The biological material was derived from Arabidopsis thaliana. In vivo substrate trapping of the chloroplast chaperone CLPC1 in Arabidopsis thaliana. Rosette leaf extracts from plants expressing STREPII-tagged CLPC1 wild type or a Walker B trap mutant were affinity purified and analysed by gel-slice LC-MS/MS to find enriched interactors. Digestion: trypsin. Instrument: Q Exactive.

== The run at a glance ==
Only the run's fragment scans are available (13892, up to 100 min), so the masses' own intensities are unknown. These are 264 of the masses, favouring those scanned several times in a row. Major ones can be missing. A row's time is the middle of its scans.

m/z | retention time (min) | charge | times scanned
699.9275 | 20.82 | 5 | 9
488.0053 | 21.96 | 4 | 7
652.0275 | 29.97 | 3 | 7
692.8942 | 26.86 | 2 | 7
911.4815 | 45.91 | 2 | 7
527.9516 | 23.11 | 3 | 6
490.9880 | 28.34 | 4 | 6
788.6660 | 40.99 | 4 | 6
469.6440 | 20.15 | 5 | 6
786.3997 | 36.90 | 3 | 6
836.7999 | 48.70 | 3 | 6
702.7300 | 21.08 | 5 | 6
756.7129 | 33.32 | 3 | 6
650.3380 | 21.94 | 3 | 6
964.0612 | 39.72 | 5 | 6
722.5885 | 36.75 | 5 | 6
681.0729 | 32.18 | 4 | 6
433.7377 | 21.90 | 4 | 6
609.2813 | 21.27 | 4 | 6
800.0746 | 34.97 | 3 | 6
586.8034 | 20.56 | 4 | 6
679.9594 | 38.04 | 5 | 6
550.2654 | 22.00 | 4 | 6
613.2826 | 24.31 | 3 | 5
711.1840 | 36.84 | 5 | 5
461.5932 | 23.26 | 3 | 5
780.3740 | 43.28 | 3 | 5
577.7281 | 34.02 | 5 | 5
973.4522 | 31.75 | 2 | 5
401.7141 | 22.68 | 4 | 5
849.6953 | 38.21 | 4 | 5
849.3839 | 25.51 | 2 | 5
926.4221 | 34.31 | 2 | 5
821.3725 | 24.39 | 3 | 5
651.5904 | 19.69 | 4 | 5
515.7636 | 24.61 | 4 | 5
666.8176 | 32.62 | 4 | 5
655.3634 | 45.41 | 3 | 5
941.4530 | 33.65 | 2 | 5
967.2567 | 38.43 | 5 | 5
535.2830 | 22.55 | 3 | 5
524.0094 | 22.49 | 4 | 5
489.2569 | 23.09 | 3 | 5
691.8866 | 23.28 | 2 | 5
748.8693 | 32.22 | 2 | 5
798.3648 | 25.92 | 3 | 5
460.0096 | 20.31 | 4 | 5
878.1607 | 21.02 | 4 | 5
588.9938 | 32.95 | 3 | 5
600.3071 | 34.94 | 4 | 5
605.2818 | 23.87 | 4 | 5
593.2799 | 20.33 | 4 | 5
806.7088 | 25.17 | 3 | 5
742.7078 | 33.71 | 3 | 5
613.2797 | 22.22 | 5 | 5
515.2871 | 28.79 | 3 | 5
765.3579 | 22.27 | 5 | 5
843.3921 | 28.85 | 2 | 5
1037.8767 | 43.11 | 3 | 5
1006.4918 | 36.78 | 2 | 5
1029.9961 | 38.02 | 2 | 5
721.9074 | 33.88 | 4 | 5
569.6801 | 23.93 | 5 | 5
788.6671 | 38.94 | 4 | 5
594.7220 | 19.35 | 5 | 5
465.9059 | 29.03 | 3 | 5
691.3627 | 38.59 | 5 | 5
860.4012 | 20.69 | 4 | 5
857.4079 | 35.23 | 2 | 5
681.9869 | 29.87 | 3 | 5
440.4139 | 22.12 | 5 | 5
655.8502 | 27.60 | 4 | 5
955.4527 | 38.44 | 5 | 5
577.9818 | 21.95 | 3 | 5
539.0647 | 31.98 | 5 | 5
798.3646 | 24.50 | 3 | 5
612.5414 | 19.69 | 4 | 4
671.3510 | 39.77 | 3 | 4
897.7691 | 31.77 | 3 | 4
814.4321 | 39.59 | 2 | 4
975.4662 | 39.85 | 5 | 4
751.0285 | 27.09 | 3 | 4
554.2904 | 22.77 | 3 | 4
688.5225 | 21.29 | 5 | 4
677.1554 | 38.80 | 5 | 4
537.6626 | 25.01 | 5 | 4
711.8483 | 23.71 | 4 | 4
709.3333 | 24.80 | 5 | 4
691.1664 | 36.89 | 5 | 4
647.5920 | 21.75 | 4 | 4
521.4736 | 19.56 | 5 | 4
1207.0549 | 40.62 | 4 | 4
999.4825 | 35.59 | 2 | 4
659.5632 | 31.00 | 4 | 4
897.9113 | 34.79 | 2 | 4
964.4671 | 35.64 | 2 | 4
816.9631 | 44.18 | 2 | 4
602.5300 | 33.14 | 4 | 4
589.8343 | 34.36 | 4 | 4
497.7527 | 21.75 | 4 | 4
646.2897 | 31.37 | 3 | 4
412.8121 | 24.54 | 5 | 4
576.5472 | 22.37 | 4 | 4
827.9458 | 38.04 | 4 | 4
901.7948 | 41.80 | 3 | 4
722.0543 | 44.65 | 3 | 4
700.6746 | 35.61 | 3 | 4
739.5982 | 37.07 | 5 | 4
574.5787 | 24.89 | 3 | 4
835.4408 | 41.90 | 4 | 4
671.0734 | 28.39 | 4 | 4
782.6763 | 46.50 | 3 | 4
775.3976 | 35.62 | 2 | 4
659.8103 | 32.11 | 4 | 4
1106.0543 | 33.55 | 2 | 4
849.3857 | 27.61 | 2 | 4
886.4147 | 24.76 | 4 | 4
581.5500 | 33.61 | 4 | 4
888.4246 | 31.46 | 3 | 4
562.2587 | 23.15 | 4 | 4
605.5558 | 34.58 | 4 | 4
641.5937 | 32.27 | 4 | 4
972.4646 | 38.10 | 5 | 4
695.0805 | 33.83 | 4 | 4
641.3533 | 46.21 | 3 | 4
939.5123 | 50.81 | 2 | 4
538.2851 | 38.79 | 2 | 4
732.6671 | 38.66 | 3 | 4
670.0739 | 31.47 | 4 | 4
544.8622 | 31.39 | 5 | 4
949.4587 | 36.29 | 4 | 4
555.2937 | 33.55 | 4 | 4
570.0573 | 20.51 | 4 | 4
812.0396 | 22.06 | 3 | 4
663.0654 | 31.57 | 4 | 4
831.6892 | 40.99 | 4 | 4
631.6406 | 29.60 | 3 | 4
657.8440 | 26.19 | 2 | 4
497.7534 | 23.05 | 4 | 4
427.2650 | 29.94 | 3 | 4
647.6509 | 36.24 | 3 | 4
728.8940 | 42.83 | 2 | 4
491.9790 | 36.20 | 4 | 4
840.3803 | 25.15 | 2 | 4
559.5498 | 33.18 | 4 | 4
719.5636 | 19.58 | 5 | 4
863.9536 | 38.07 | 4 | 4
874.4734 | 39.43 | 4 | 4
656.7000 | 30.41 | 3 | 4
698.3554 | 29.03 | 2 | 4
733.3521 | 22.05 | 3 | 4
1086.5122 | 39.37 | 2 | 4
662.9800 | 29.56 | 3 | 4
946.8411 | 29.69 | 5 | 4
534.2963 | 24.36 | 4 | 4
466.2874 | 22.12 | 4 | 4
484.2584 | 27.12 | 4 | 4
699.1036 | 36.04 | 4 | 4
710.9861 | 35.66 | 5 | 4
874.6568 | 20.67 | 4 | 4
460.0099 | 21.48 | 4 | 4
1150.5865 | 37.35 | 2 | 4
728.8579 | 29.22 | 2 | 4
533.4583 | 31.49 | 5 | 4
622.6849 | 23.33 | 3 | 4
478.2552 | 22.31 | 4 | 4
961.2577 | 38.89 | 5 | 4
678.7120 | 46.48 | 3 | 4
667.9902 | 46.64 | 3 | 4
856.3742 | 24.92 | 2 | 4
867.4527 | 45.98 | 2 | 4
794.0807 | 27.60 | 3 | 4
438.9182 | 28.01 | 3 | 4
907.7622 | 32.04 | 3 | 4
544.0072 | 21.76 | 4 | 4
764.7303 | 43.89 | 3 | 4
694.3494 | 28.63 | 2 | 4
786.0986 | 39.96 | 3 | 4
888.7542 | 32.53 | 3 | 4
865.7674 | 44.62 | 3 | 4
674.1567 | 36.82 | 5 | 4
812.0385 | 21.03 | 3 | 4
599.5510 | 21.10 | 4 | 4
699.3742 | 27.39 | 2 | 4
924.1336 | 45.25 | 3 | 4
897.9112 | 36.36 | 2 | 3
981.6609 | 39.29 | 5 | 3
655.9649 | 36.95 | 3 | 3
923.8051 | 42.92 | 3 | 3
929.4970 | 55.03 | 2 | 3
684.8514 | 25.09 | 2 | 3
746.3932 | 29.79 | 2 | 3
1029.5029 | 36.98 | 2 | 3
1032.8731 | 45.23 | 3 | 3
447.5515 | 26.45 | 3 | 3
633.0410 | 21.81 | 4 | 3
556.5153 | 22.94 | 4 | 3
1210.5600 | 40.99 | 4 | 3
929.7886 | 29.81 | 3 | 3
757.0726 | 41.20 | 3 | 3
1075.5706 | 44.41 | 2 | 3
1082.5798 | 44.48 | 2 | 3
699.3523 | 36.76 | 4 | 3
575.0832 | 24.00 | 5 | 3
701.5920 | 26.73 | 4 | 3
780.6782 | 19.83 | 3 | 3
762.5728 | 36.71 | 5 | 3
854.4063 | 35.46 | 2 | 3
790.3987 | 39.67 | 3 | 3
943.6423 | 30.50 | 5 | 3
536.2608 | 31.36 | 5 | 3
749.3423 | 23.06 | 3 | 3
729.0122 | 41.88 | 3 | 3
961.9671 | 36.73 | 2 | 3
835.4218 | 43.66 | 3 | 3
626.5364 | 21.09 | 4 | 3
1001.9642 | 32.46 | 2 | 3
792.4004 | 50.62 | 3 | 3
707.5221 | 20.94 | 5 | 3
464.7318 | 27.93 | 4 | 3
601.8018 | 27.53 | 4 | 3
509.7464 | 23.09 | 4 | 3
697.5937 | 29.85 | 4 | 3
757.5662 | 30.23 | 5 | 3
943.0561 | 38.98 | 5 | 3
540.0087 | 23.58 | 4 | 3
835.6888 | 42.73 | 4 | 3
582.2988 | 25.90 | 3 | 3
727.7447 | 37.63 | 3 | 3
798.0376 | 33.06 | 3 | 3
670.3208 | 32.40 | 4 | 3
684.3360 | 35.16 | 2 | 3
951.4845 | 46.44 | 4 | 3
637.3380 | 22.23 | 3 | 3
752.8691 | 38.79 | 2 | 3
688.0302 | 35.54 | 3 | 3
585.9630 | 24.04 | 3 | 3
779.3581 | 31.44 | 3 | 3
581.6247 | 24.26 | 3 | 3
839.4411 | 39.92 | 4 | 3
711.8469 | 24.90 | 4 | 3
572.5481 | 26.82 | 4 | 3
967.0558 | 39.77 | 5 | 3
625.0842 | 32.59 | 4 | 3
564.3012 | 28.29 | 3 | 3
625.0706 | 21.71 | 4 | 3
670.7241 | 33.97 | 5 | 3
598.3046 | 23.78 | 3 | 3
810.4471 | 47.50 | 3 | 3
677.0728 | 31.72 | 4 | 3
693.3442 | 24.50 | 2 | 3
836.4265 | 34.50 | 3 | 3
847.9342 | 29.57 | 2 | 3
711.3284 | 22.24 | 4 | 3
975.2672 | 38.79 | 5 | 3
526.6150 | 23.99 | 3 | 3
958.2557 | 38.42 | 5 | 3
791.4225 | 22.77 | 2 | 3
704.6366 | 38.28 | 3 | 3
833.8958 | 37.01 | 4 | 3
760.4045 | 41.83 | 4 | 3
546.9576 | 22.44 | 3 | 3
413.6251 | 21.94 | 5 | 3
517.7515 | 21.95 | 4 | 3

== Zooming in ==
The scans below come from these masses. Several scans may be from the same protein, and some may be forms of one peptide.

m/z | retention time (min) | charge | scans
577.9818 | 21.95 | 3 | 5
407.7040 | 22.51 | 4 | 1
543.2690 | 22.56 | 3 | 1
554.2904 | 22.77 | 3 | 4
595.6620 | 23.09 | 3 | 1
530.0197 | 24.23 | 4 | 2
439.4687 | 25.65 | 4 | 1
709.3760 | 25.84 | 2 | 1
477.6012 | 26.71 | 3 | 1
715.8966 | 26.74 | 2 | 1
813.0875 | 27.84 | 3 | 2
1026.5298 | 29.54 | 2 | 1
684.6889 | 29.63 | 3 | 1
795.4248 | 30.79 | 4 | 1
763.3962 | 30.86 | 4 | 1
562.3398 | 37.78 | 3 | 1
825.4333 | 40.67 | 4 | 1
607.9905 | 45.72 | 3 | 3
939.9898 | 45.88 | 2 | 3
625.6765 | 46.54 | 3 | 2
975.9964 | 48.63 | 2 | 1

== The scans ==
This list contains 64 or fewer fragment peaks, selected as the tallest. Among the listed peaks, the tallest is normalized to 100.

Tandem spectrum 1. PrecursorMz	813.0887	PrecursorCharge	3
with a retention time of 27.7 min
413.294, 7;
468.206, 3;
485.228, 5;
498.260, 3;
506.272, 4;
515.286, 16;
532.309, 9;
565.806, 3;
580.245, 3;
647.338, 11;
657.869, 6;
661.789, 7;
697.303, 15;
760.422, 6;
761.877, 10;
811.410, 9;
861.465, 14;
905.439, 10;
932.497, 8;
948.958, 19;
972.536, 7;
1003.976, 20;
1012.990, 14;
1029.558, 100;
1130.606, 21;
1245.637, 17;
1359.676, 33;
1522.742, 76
Fragment assignments:
m/z 532.309: y4
m/z 647.338: y5 +D
m/z 760.422: y6 +I
m/z 861.465: y7 +T
m/z 932.497: y8 +A
m/z 1029.558: y9 +P
m/z 515.286: y9^2
m/z 1130.606: y10 +T
m/z 565.806: y10^2
m/z 1245.637: y11 +D
m/z 1359.676: y12 +N
m/z 1522.742: y13 +Y
m/z 761.877: y13^2
m/z 811.410: y14^2 +V
m/z 905.439: y16^2 +ST
m/z 948.958: y17^2 +S
m/z 1012.990: y18^2 +Q
m/z 506.272: y9-H2O^2
m/z 1003.976: y18-H2O^2
m/z 498.260: PATID internal
Proposed peptide: VTIVQSSTVYNDTPATIDK[+57.0215]AEK, weak, 45%; alternatively VTIVQSSTVYNDTPATIDKAE[+57.0215]K, very weak, 20%
The fragments leave the site open.

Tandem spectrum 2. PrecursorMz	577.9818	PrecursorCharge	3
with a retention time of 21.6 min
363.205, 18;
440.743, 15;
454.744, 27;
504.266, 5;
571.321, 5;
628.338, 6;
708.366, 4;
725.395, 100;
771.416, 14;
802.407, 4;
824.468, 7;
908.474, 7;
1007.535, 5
Fragment assignments:
m/z 571.321: y5
m/z 628.338: y6 +G
m/z 725.395: y7 +P
m/z 363.205: y7^2
m/z 824.468: y8 +V
m/z 802.407: y15^2
m/z 771.416: b7
m/z 908.474: b8 +H
m/z 454.744: b8^2
m/z 1007.535: b9 +V
m/z 504.266: b9^2
m/z 708.366: y7-NH3
Proposed peptide: KYHASAIHVPGPEVAR, strong, 90%

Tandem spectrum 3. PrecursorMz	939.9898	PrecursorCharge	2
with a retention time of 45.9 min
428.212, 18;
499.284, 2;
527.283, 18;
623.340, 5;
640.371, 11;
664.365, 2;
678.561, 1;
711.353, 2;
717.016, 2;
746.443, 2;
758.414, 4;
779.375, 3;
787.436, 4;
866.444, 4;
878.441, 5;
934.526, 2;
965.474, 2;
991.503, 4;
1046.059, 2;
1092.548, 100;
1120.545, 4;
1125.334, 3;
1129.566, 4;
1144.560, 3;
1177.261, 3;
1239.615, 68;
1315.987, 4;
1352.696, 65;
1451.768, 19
Fragment assignments:
m/z 866.444: y8
m/z 1092.548: y10 +PE
m/z 1239.615: y11 +F
m/z 1352.696: y12 +L
m/z 1451.768: y13 +V
m/z 428.212: b4
m/z 527.283: b5 +V
m/z 640.371: b6 +L
m/z 787.436: b7 +F
m/z 499.284: a5
Proposed peptide: GAE[+57.0215]LVLFPEGFIGGYPR, very weak, 25%; alternatively [+57.0215]-GAELVLFPEGFIGGYPR, very weak, 10%
The fragments leave the site open.

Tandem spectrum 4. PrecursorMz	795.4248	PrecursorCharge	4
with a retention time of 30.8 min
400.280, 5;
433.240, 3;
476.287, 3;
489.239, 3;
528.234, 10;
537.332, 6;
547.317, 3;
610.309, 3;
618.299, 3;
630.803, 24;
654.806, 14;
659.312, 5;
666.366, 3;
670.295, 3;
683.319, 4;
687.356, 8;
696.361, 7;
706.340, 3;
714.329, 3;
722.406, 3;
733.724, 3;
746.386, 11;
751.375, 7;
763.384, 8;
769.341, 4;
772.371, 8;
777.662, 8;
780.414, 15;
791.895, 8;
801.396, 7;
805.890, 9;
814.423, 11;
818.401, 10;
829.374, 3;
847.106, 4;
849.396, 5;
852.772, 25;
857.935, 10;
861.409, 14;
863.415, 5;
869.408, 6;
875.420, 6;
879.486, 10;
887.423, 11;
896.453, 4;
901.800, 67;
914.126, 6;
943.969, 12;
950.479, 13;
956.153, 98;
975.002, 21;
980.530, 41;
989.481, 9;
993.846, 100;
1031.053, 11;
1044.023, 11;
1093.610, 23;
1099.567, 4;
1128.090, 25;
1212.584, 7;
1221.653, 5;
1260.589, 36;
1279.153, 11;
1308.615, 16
Fragment assignments:
m/z 537.332: y4
m/z 666.366: y5 +E
m/z 780.414: y6 +N
m/z 879.486: y7 +V
m/z 980.530: y8 +T
m/z 1093.610: y9 +L
m/z 547.317: y9^2
m/z 1031.053: y17^2
m/z 1099.567: y18^2 +H
m/z 1128.090: y19^2 +G
m/z 814.423: y21^3 +SV
m/z 852.772: y22^3 +D
m/z 901.800: y23^3 +F
m/z 956.153: y24^3 +Y
m/z 993.846: y25^3 +L
m/z 777.662: y26^4 +K
m/z 476.287: b4
m/z 975.002: b17^2
m/z 733.724: b19^3 +HL
m/z 763.384: y6-NH3
Proposed peptide: AKLYFDSVGHYSRPDVLHLTVNEHPRK, strong, 90%

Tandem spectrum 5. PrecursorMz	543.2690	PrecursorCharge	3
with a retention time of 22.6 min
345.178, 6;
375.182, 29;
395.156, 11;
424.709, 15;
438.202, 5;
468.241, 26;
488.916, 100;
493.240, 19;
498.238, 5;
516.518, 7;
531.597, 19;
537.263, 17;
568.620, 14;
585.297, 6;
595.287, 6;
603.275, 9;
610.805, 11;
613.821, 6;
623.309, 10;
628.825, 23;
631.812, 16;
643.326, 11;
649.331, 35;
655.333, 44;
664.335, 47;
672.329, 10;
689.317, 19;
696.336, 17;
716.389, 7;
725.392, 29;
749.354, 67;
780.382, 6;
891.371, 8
Fragment assignments:
m/z 595.287: y5
m/z 749.354: y7 +PG
m/z 375.182: y7^2
m/z 424.709: y8^2 +V
m/z 493.240: y9^2 +H
m/z 585.297: y11^2 +AI
m/z 628.825: y12^2 +S
m/z 664.335: y13^2 +A
m/z 488.916: y14^3 +H
m/z 643.326: b6
m/z 780.382: b7 +H
m/z 655.333: y13-H2O^2
m/z 537.263: parent-H2O^3
Proposed peptide: YHASAIHVPGPEVAR + an aluminium ion in place of three protons (+23.958 Da) (site open), strong, 90%

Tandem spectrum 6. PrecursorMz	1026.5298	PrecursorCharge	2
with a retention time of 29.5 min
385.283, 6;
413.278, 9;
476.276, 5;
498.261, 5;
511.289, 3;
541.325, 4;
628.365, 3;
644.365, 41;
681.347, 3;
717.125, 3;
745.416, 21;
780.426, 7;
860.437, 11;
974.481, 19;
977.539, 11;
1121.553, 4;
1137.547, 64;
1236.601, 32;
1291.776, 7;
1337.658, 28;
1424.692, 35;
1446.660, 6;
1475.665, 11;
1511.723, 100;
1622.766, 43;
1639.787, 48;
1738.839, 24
Fragment assignments:
m/z 476.276: y4
m/z 644.365: y6 +PA
m/z 745.416: y7 +T
m/z 860.437: y8 +D
m/z 974.481: y9 +N
m/z 1137.547: y10 +Y
m/z 1236.601: y11 +V
m/z 1337.658: y12 +T
m/z 1424.692: y13 +S
m/z 1511.723: y14 +S
m/z 1639.787: y15 +Q
m/z 1738.839: y16 +V
m/z 413.278: b4
m/z 541.325: b5 +Q
m/z 628.365: b6 +S
m/z 1622.766: y15-NH3
m/z 385.283: a4
Proposed peptide: VTIVQSSTVYNDTPATIDK, moderate, 80%; alternatively VTIVQSSTVYNDTPATLDK, very weak, 15%
Mass alone cannot separate the I and L versions.

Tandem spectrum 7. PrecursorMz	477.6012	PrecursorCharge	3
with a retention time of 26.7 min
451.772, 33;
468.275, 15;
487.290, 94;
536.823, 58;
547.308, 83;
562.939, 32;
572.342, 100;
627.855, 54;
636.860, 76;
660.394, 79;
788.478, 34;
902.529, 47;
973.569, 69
Fragment assignments:
m/z 547.308: y5
m/z 660.394: y6 +L
m/z 788.478: y7 +K
m/z 902.529: y8 +N
m/z 451.772: y8^2
m/z 973.569: y9 +A
m/z 487.290: y9^2
m/z 536.823: y10^2 +V
m/z 572.342: y11^2 +A
m/z 636.860: y12^2 +E
m/z 627.855: y12-H2O^2
Proposed peptide: GTEAVANKLAELSK, very strong, 99%

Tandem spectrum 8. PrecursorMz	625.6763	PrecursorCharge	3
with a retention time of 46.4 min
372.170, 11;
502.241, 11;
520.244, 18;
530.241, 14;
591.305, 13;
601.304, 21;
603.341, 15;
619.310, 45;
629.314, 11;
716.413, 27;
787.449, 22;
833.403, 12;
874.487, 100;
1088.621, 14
Fragment assignments:
m/z 603.341: y5
m/z 716.413: y6 +L
m/z 787.449: y7 +A
m/z 874.487: y8 +S
m/z 1088.621: y10 +TI
m/z 520.244: b4
m/z 619.310: b5 +V
m/z 601.304: b5-H2O
Proposed peptide: QLDYVPATISALEEVVK, strong, 90%

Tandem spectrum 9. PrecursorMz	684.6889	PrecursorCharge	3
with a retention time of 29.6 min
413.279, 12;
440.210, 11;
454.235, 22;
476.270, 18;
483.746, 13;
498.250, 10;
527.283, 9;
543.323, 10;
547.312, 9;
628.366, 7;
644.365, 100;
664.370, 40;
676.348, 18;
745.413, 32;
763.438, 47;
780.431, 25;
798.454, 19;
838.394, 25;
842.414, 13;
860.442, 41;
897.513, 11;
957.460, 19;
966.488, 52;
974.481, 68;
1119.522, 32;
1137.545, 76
Fragment assignments:
m/z 476.270: y4
m/z 547.312: y5 +A
m/z 644.365: y6 +P
m/z 745.413: y7 +T
m/z 860.442: y8 +D
m/z 974.481: y9 +N
m/z 1137.545: y10 +Y
m/z 413.279: b4
m/z 628.366: b6 +QS
m/z 957.460: y9-NH3
m/z 897.513: b9-H2O
Proposed peptide: VTIVQSSTVYNDTPATIDK, moderate, 80%; alternatively VTIVQSSTVYNDTPATLDK, very weak, 15%
Mass alone cannot separate the I and L versions.

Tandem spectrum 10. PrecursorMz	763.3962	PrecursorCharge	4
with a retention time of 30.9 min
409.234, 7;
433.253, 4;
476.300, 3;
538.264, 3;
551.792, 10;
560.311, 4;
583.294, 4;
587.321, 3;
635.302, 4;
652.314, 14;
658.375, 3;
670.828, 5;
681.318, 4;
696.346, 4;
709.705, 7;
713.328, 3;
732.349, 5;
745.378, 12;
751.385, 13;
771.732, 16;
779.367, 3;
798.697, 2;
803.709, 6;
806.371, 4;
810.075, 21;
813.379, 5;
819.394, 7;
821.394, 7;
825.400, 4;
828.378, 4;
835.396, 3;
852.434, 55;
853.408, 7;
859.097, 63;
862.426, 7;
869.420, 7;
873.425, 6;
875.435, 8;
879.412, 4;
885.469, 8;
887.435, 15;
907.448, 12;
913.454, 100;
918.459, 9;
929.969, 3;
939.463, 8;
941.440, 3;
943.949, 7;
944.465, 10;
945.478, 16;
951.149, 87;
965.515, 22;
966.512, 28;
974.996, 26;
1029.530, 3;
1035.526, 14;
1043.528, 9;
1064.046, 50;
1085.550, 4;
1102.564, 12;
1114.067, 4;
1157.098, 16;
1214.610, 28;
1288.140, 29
Compared with scan 4, the neutral mass is about 128.11 Da lighter. Shared peaks include scan 4's b17^2. Moved by the same mass, divided by the ion's charge: that scan's y6 to 652.314 (y5 here), y7 to 751.385 (y6 here), y8 to 852.434 (y7 here), y9 to 965.515 (y8 here), y18^2 to 1035.526 (y17^2 here).
Fragment assignments:
m/z 409.234: y3 +HPR
m/z 652.314: y5 +NE
m/z 751.385: y6 +V
m/z 852.434: y7 +T
m/z 965.515: y8 +L
m/z 1102.564: y9 +H
m/z 551.792: y9^2
m/z 885.469: y15^2
m/z 1035.526: y17^2 +HY
m/z 1064.046: y18^2 +G
m/z 709.705: y18^3
m/z 1157.098: y20^2 +SV
m/z 771.732: y20^3
m/z 1214.610: y21^2 +D
m/z 810.075: y21^3
m/z 1288.140: y22^2 +F
m/z 859.097: y22^3
m/z 913.454: y23^3 +Y
m/z 951.149: y24^3 +L
m/z 918.459: b16^2
m/z 974.996: b17^2 +L
m/z 1043.528: b18^2 +H
m/z 835.396: y7-NH3
m/z 1085.550: y9-NH3
m/z 907.448: b8-NH3
Proposed peptide: AKLYFDSVGHYSRPDVLHLTVNEHPR, very strong, 99%

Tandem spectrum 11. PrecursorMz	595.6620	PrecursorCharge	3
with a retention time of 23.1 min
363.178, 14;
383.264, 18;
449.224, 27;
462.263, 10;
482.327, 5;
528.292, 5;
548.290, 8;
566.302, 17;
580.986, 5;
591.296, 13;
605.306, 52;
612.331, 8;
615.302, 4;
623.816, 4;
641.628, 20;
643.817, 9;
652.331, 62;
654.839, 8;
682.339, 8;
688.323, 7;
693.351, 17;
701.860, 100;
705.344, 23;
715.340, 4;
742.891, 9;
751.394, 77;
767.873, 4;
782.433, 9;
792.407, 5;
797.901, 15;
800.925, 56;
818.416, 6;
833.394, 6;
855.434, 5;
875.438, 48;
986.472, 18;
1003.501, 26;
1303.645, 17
Fragment assignments:
m/z 449.224: y4
m/z 548.290: y5 +V
m/z 605.306: y6 +G
m/z 818.416: y8 +NV
m/z 875.438: y9 +G
m/z 1003.501: y10 +Q
m/z 566.302: y11^2 +K
m/z 623.816: y12^2 +D
m/z 1303.645: y13 +G
m/z 652.331: y13^2
m/z 701.860: y14^2 +V
m/z 751.394: y15^2 +V
m/z 800.925: y16^2 +V
m/z 383.264: b4
m/z 482.327: b5 +V
m/z 986.472: y10-NH3
m/z 615.302: y12-NH3^2
m/z 643.817: y13-NH3^2
m/z 693.351: y14-NH3^2
m/z 742.891: y15-NH3^2
m/z 792.407: y16-NH3^2
Proposed peptide: AIVVVGDKQGNVGVGC[+71.0371]AK, moderate, 70%

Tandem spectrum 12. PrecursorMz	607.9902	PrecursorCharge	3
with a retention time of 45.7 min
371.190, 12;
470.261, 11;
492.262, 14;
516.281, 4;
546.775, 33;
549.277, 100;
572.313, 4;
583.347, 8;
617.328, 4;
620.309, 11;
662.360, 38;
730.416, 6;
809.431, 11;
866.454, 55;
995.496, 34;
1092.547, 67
Fragment assignments:
m/z 492.262: y4
m/z 549.277: y5 +G
m/z 662.360: y6 +I
m/z 809.431: y7 +F
m/z 866.454: y8 +G
m/z 995.496: y9 +E
m/z 1092.547: y10 +P
m/z 546.775: y10^2
m/z 620.309: y11^2 +F
m/z 371.190: b4
m/z 470.261: b5 +V
m/z 583.347: b6 +L
m/z 730.416: b7 +F
Proposed peptide: GAELVLFPEGFIGGYPR, very strong, 99%

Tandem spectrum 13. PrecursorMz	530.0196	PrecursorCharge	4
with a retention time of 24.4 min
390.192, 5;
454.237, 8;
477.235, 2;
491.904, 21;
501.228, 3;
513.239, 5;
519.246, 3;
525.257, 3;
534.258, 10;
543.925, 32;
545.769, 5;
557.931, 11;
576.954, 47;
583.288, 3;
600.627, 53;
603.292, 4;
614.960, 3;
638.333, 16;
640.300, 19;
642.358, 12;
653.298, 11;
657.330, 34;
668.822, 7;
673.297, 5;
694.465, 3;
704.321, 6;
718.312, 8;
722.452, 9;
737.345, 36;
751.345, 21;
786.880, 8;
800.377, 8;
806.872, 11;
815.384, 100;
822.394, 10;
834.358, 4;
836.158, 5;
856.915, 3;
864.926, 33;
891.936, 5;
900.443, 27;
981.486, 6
Fragment assignments:
m/z 454.237: y7^2
m/z 583.288: y9^2 +EE
m/z 640.300: y10^2 +N
m/z 737.345: y11^2 +H[+57.0215]
m/z 491.904: y11^3
m/z 786.880: y12^2 +V
m/z 815.384: y13^2 +G
m/z 543.925: y13^3
m/z 864.926: y14^2 +V
m/z 576.954: y14^3
m/z 900.443: y15^2 +A
m/z 600.627: y15^3
m/z 638.333: y16^3 +L
m/z 657.330: y17^3 +G
m/z 806.872: y13-NH3^2
m/z 891.936: y15-NH3^2
Proposed peptide: FGLAVGVH[+57.0215]NEEGRDEFRK, weak, 50%; alternatively FGLAVGVHNE[+57.0215]EGRDEFRK, very weak, 10%; alternatively FGLAVGVHNEE[+57.0215]GRDEFRK, very weak, 5%
The fragments leave the site open.

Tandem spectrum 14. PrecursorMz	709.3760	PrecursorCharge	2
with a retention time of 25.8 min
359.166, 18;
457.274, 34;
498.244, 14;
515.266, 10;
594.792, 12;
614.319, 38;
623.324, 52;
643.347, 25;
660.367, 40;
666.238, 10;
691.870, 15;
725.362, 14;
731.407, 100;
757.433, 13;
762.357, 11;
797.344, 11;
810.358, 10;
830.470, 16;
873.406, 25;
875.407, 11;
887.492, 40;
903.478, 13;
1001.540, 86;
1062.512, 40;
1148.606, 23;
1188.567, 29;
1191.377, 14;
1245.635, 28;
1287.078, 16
Fragment assignments:
m/z 660.367: y6
m/z 731.407: y7 +A
m/z 830.470: y8 +V
m/z 887.492: y9 +G
m/z 1001.540: y10 +N
m/z 1148.606: y11 +F
m/z 1245.635: y12 +P
m/z 623.324: y12^2
m/z 643.347: y6-NH3
m/z 614.319: y12-H2O^2
Proposed peptide: ATPFNGVAPSTTVR, very strong, 99%

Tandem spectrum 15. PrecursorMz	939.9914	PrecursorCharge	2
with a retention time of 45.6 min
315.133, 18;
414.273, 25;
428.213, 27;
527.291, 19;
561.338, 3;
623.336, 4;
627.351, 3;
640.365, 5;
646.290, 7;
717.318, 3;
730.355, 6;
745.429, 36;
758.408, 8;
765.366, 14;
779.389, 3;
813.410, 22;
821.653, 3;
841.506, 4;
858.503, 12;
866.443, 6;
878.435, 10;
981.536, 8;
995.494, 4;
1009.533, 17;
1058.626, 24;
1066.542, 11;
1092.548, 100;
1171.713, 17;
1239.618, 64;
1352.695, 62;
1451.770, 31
Fragment assignments:
m/z 866.443: y8
m/z 995.494: y9 +E
m/z 1092.548: y10 +P
m/z 1239.618: y11 +F
m/z 1352.695: y12 +L
m/z 1451.770: y13 +V
m/z 315.133: b3 +GAE[+57.0215]
m/z 428.213: b4 +L
m/z 640.365: b6 +VL
Proposed peptide: GAE[+57.0215]LVLFPEGFIGGYPR, very weak, 20%; alternatively [+57.0215]-GAELVLFPEGFIGGYPR, very weak, 15%
The fragments leave the site open.

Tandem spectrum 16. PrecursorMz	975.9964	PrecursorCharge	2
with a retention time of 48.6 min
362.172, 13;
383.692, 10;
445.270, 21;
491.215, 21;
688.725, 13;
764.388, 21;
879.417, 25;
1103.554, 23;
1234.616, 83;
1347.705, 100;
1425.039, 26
Fragment assignments:
m/z 445.270: y4
m/z 764.388: y7 +GFD
m/z 879.417: y8 +D
m/z 1234.616: y11 +NQL
m/z 1347.705: y12 +L
m/z 362.172: b3 +TLM[+15.9949]
m/z 491.215: b4 +E
Proposed peptide: TLM[+15.9949]ELLNQLDGFDQLGK, strong, 90%

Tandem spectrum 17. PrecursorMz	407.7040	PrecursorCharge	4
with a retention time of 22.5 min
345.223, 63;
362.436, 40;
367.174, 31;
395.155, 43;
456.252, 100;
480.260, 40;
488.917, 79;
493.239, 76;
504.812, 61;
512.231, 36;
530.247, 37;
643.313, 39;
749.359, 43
Fragment assignments:
m/z 345.223: y3 +VAR
m/z 749.359: y7
m/z 493.239: y9^2 +HV
m/z 488.917: y14^3
m/z 643.313: b6
m/z 512.231: b5-H2O
Proposed peptide: YHASAIHVPGPEVAR plus an aluminium ion in place of three protons (+23.958 Da), site not determined, very weak, 35%

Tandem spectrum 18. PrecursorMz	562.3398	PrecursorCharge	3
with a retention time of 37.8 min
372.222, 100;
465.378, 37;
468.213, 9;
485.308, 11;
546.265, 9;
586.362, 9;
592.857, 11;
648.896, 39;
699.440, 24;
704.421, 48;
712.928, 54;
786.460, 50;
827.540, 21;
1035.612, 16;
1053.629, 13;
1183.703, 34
Fragment assignments:
m/z 372.222: y3 +PQK
m/z 485.308: y4 +I
m/z 586.362: y5 +T
m/z 699.440: y6 +L
m/z 827.540: y7 +K
m/z 1183.703: y10 +NEL
m/z 648.896: y11^2 +L
m/z 712.928: y12^2 +Q
m/z 786.460: y13^2 +F
m/z 704.421: y12-NH3^2
Proposed peptide: LFQLNELKLTIPQK, very strong, 99%

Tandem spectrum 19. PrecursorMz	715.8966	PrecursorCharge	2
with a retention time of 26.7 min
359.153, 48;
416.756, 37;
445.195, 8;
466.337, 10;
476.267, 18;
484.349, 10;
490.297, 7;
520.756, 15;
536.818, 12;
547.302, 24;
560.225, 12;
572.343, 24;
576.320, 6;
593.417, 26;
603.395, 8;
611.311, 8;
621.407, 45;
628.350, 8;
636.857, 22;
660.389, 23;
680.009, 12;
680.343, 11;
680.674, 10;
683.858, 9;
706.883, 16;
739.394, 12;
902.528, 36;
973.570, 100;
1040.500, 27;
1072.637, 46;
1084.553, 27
The same neutral mass as scan 7, in a different charge state and at about the same time. Recurring here: scan 7's y5, y6, y8, y9, y10^2, y11^2 and y12^2.
Fragment assignments:
m/z 476.267: y4
m/z 547.302: y5 +A
m/z 660.389: y6 +L
m/z 902.528: y8 +NK
m/z 973.570: y9 +A
m/z 1072.637: y10 +V
m/z 536.818: y10^2
m/z 572.343: y11^2 +A
m/z 636.857: y12^2 +E
m/z 359.153: b4
m/z 1084.553: b11
m/z 628.350: y12-NH3^2
m/z 706.883: parent-H2O^2
Proposed peptide: GTEAVANKLAELSK, very strong, 99%

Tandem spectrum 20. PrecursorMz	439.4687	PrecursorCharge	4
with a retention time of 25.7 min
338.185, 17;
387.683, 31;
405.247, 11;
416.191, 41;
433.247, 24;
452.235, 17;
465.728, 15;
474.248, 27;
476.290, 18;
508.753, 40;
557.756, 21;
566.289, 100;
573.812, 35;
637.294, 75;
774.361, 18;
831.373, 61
Fragment assignments:
m/z 637.294: y5
m/z 774.361: y6 +H
m/z 387.683: y6^2
m/z 831.373: y7 +G
m/z 416.191: y7^2
m/z 465.728: y8^2 +V
m/z 476.290: b4
m/z 557.756: y10-H2O^2
Proposed peptide: AKLYFDSVGHYSRPD, strong, 90%

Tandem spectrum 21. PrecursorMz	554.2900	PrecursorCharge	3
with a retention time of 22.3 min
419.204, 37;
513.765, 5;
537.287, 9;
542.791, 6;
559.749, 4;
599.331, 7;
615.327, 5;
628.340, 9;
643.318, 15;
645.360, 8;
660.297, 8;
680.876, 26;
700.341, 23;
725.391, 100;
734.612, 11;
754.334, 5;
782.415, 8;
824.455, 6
Fragment assignments:
m/z 628.340: y6
m/z 725.391: y7 +P
m/z 824.455: y8 +V
m/z 680.876: y13^2
m/z 643.318: b6
m/z 419.204: b7^2 +H[+57.0215]
m/z 615.327: a6
Proposed peptide: YHASAIH[+57.0215]VPGPEVAR, very weak, 30%

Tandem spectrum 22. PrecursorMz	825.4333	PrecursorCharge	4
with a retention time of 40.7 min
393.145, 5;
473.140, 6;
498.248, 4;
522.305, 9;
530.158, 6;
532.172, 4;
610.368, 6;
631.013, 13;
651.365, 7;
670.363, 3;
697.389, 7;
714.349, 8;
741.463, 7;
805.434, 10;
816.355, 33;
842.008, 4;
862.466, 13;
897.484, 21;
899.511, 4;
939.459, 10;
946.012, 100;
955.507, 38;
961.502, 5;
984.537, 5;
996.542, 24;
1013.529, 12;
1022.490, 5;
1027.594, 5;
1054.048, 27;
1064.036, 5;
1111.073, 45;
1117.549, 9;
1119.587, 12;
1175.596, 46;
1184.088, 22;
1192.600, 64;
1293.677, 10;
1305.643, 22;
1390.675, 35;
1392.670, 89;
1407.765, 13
Fragment assignments:
m/z 697.389: y12^2
m/z 897.484: y16^2
m/z 946.012: y17^2 +P
m/z 631.013: y17^3
m/z 996.542: y18^2 +T
m/z 1054.048: y19^2 +D
m/z 1111.073: y20^2 +N
m/z 862.466: y8-H2O
m/z 1184.088: y21-NH3^2
m/z 1175.596: b11-NH3
m/z 1390.675: b13-H2O
Proposed peptide: VTIVQSSTVYNDTPATIDK[+57.0215]AEKYIVEAASK, very weak, 15%; alternatively VTIVQSSTVYNDTPATIDKAEK[+57.0215]YIVEAASK, very weak, 15%; alternatively VTIVQSSTVYNDTPATIDKAE[+57.0215]KYIVEAASK, very weak, 5%
The fragments leave the site open.

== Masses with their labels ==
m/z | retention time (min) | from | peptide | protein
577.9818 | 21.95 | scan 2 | KYHASAIHVPGPEVAR | NIT1
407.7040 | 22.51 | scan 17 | YHASAIHVPGPEVAR with an aluminium ion in place of three protons (+23.958 Da) (unlocalised) (only a guess) | NIT1, if the peptide is right
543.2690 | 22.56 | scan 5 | YHASAIHVPGPEVAR plus an aluminium ion in place of three protons (+23.958 Da), site not determined | NIT1
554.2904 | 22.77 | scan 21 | YHASAIH[+57.0215]VPGPEVAR (only a guess) | NIT1, if the peptide is right
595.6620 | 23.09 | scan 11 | AIVVVGDKQGNVGVGC[+71.0371]AK (uncertain) | rps5, if the peptide is right
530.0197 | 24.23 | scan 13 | FGLAVGVH[+57.0215]NEEGRDEFRK (uncertain) | NIT1, if the peptide is right
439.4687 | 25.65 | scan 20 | AKLYFDSVGHYSRPD | NIT1 (or a close relative)
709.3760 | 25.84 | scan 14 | ATPFNGVAPSTTVR | NIT1
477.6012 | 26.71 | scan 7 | GTEAVANKLAELSK | At1g56190
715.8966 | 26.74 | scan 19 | GTEAVANKLAELSK | At1g56190
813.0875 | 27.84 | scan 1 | VTIVQSSTVYNDTPATIDK[+57.0215]AEK (only a guess) | NIT1 (or a close relative), if the peptide is right
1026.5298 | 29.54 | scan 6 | VTIVQSSTVYNDTPATIDK (I or L uncertain) | NIT1 (or a close relative)
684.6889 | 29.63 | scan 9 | VTIVQSSTVYNDTPATIDK (I or L uncertain) | NIT1 (or a close relative)
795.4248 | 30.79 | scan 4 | AKLYFDSVGHYSRPDVLHLTVNEHPRK | NIT1
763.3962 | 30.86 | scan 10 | AKLYFDSVGHYSRPDVLHLTVNEHPR | NIT1
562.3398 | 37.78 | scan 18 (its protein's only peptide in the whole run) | LFQLNELKLTIPQK | GLYK (rests on one peptide)
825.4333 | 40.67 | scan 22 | VTIVQSSTVYNDTPATIDK[+57.0215]AEKYIVEAASK (only a guess) | NIT1, if the peptide is right
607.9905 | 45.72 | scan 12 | GAELVLFPEGFIGGYPR | NIT1
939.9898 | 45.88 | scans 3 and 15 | GAE[+57.0215]LVLFPEGFIGGYPR (only a guess) | NIT1, if the peptide is right
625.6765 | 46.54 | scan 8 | QLDYVPATISALEEVVK | GLO1 (or a close relative)
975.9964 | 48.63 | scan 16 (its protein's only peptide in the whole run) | TLM[+15.9949]ELLNQLDGFDQLGK | RPT4B (rests on one peptide)

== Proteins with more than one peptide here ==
- Scans 2, 4, 5, 6, 9, 10, 12, 14 and 20: 8 peptides of Nitrilase 1 (NIT1, P32961). These scans cover residues 13-45, 57-73, 94-109 and 303-329 of its 346 residues. 2 of the peptides could also come from a close relative. Scans 1, 3, 13, 15, 17, 21 and 22 may belong here too.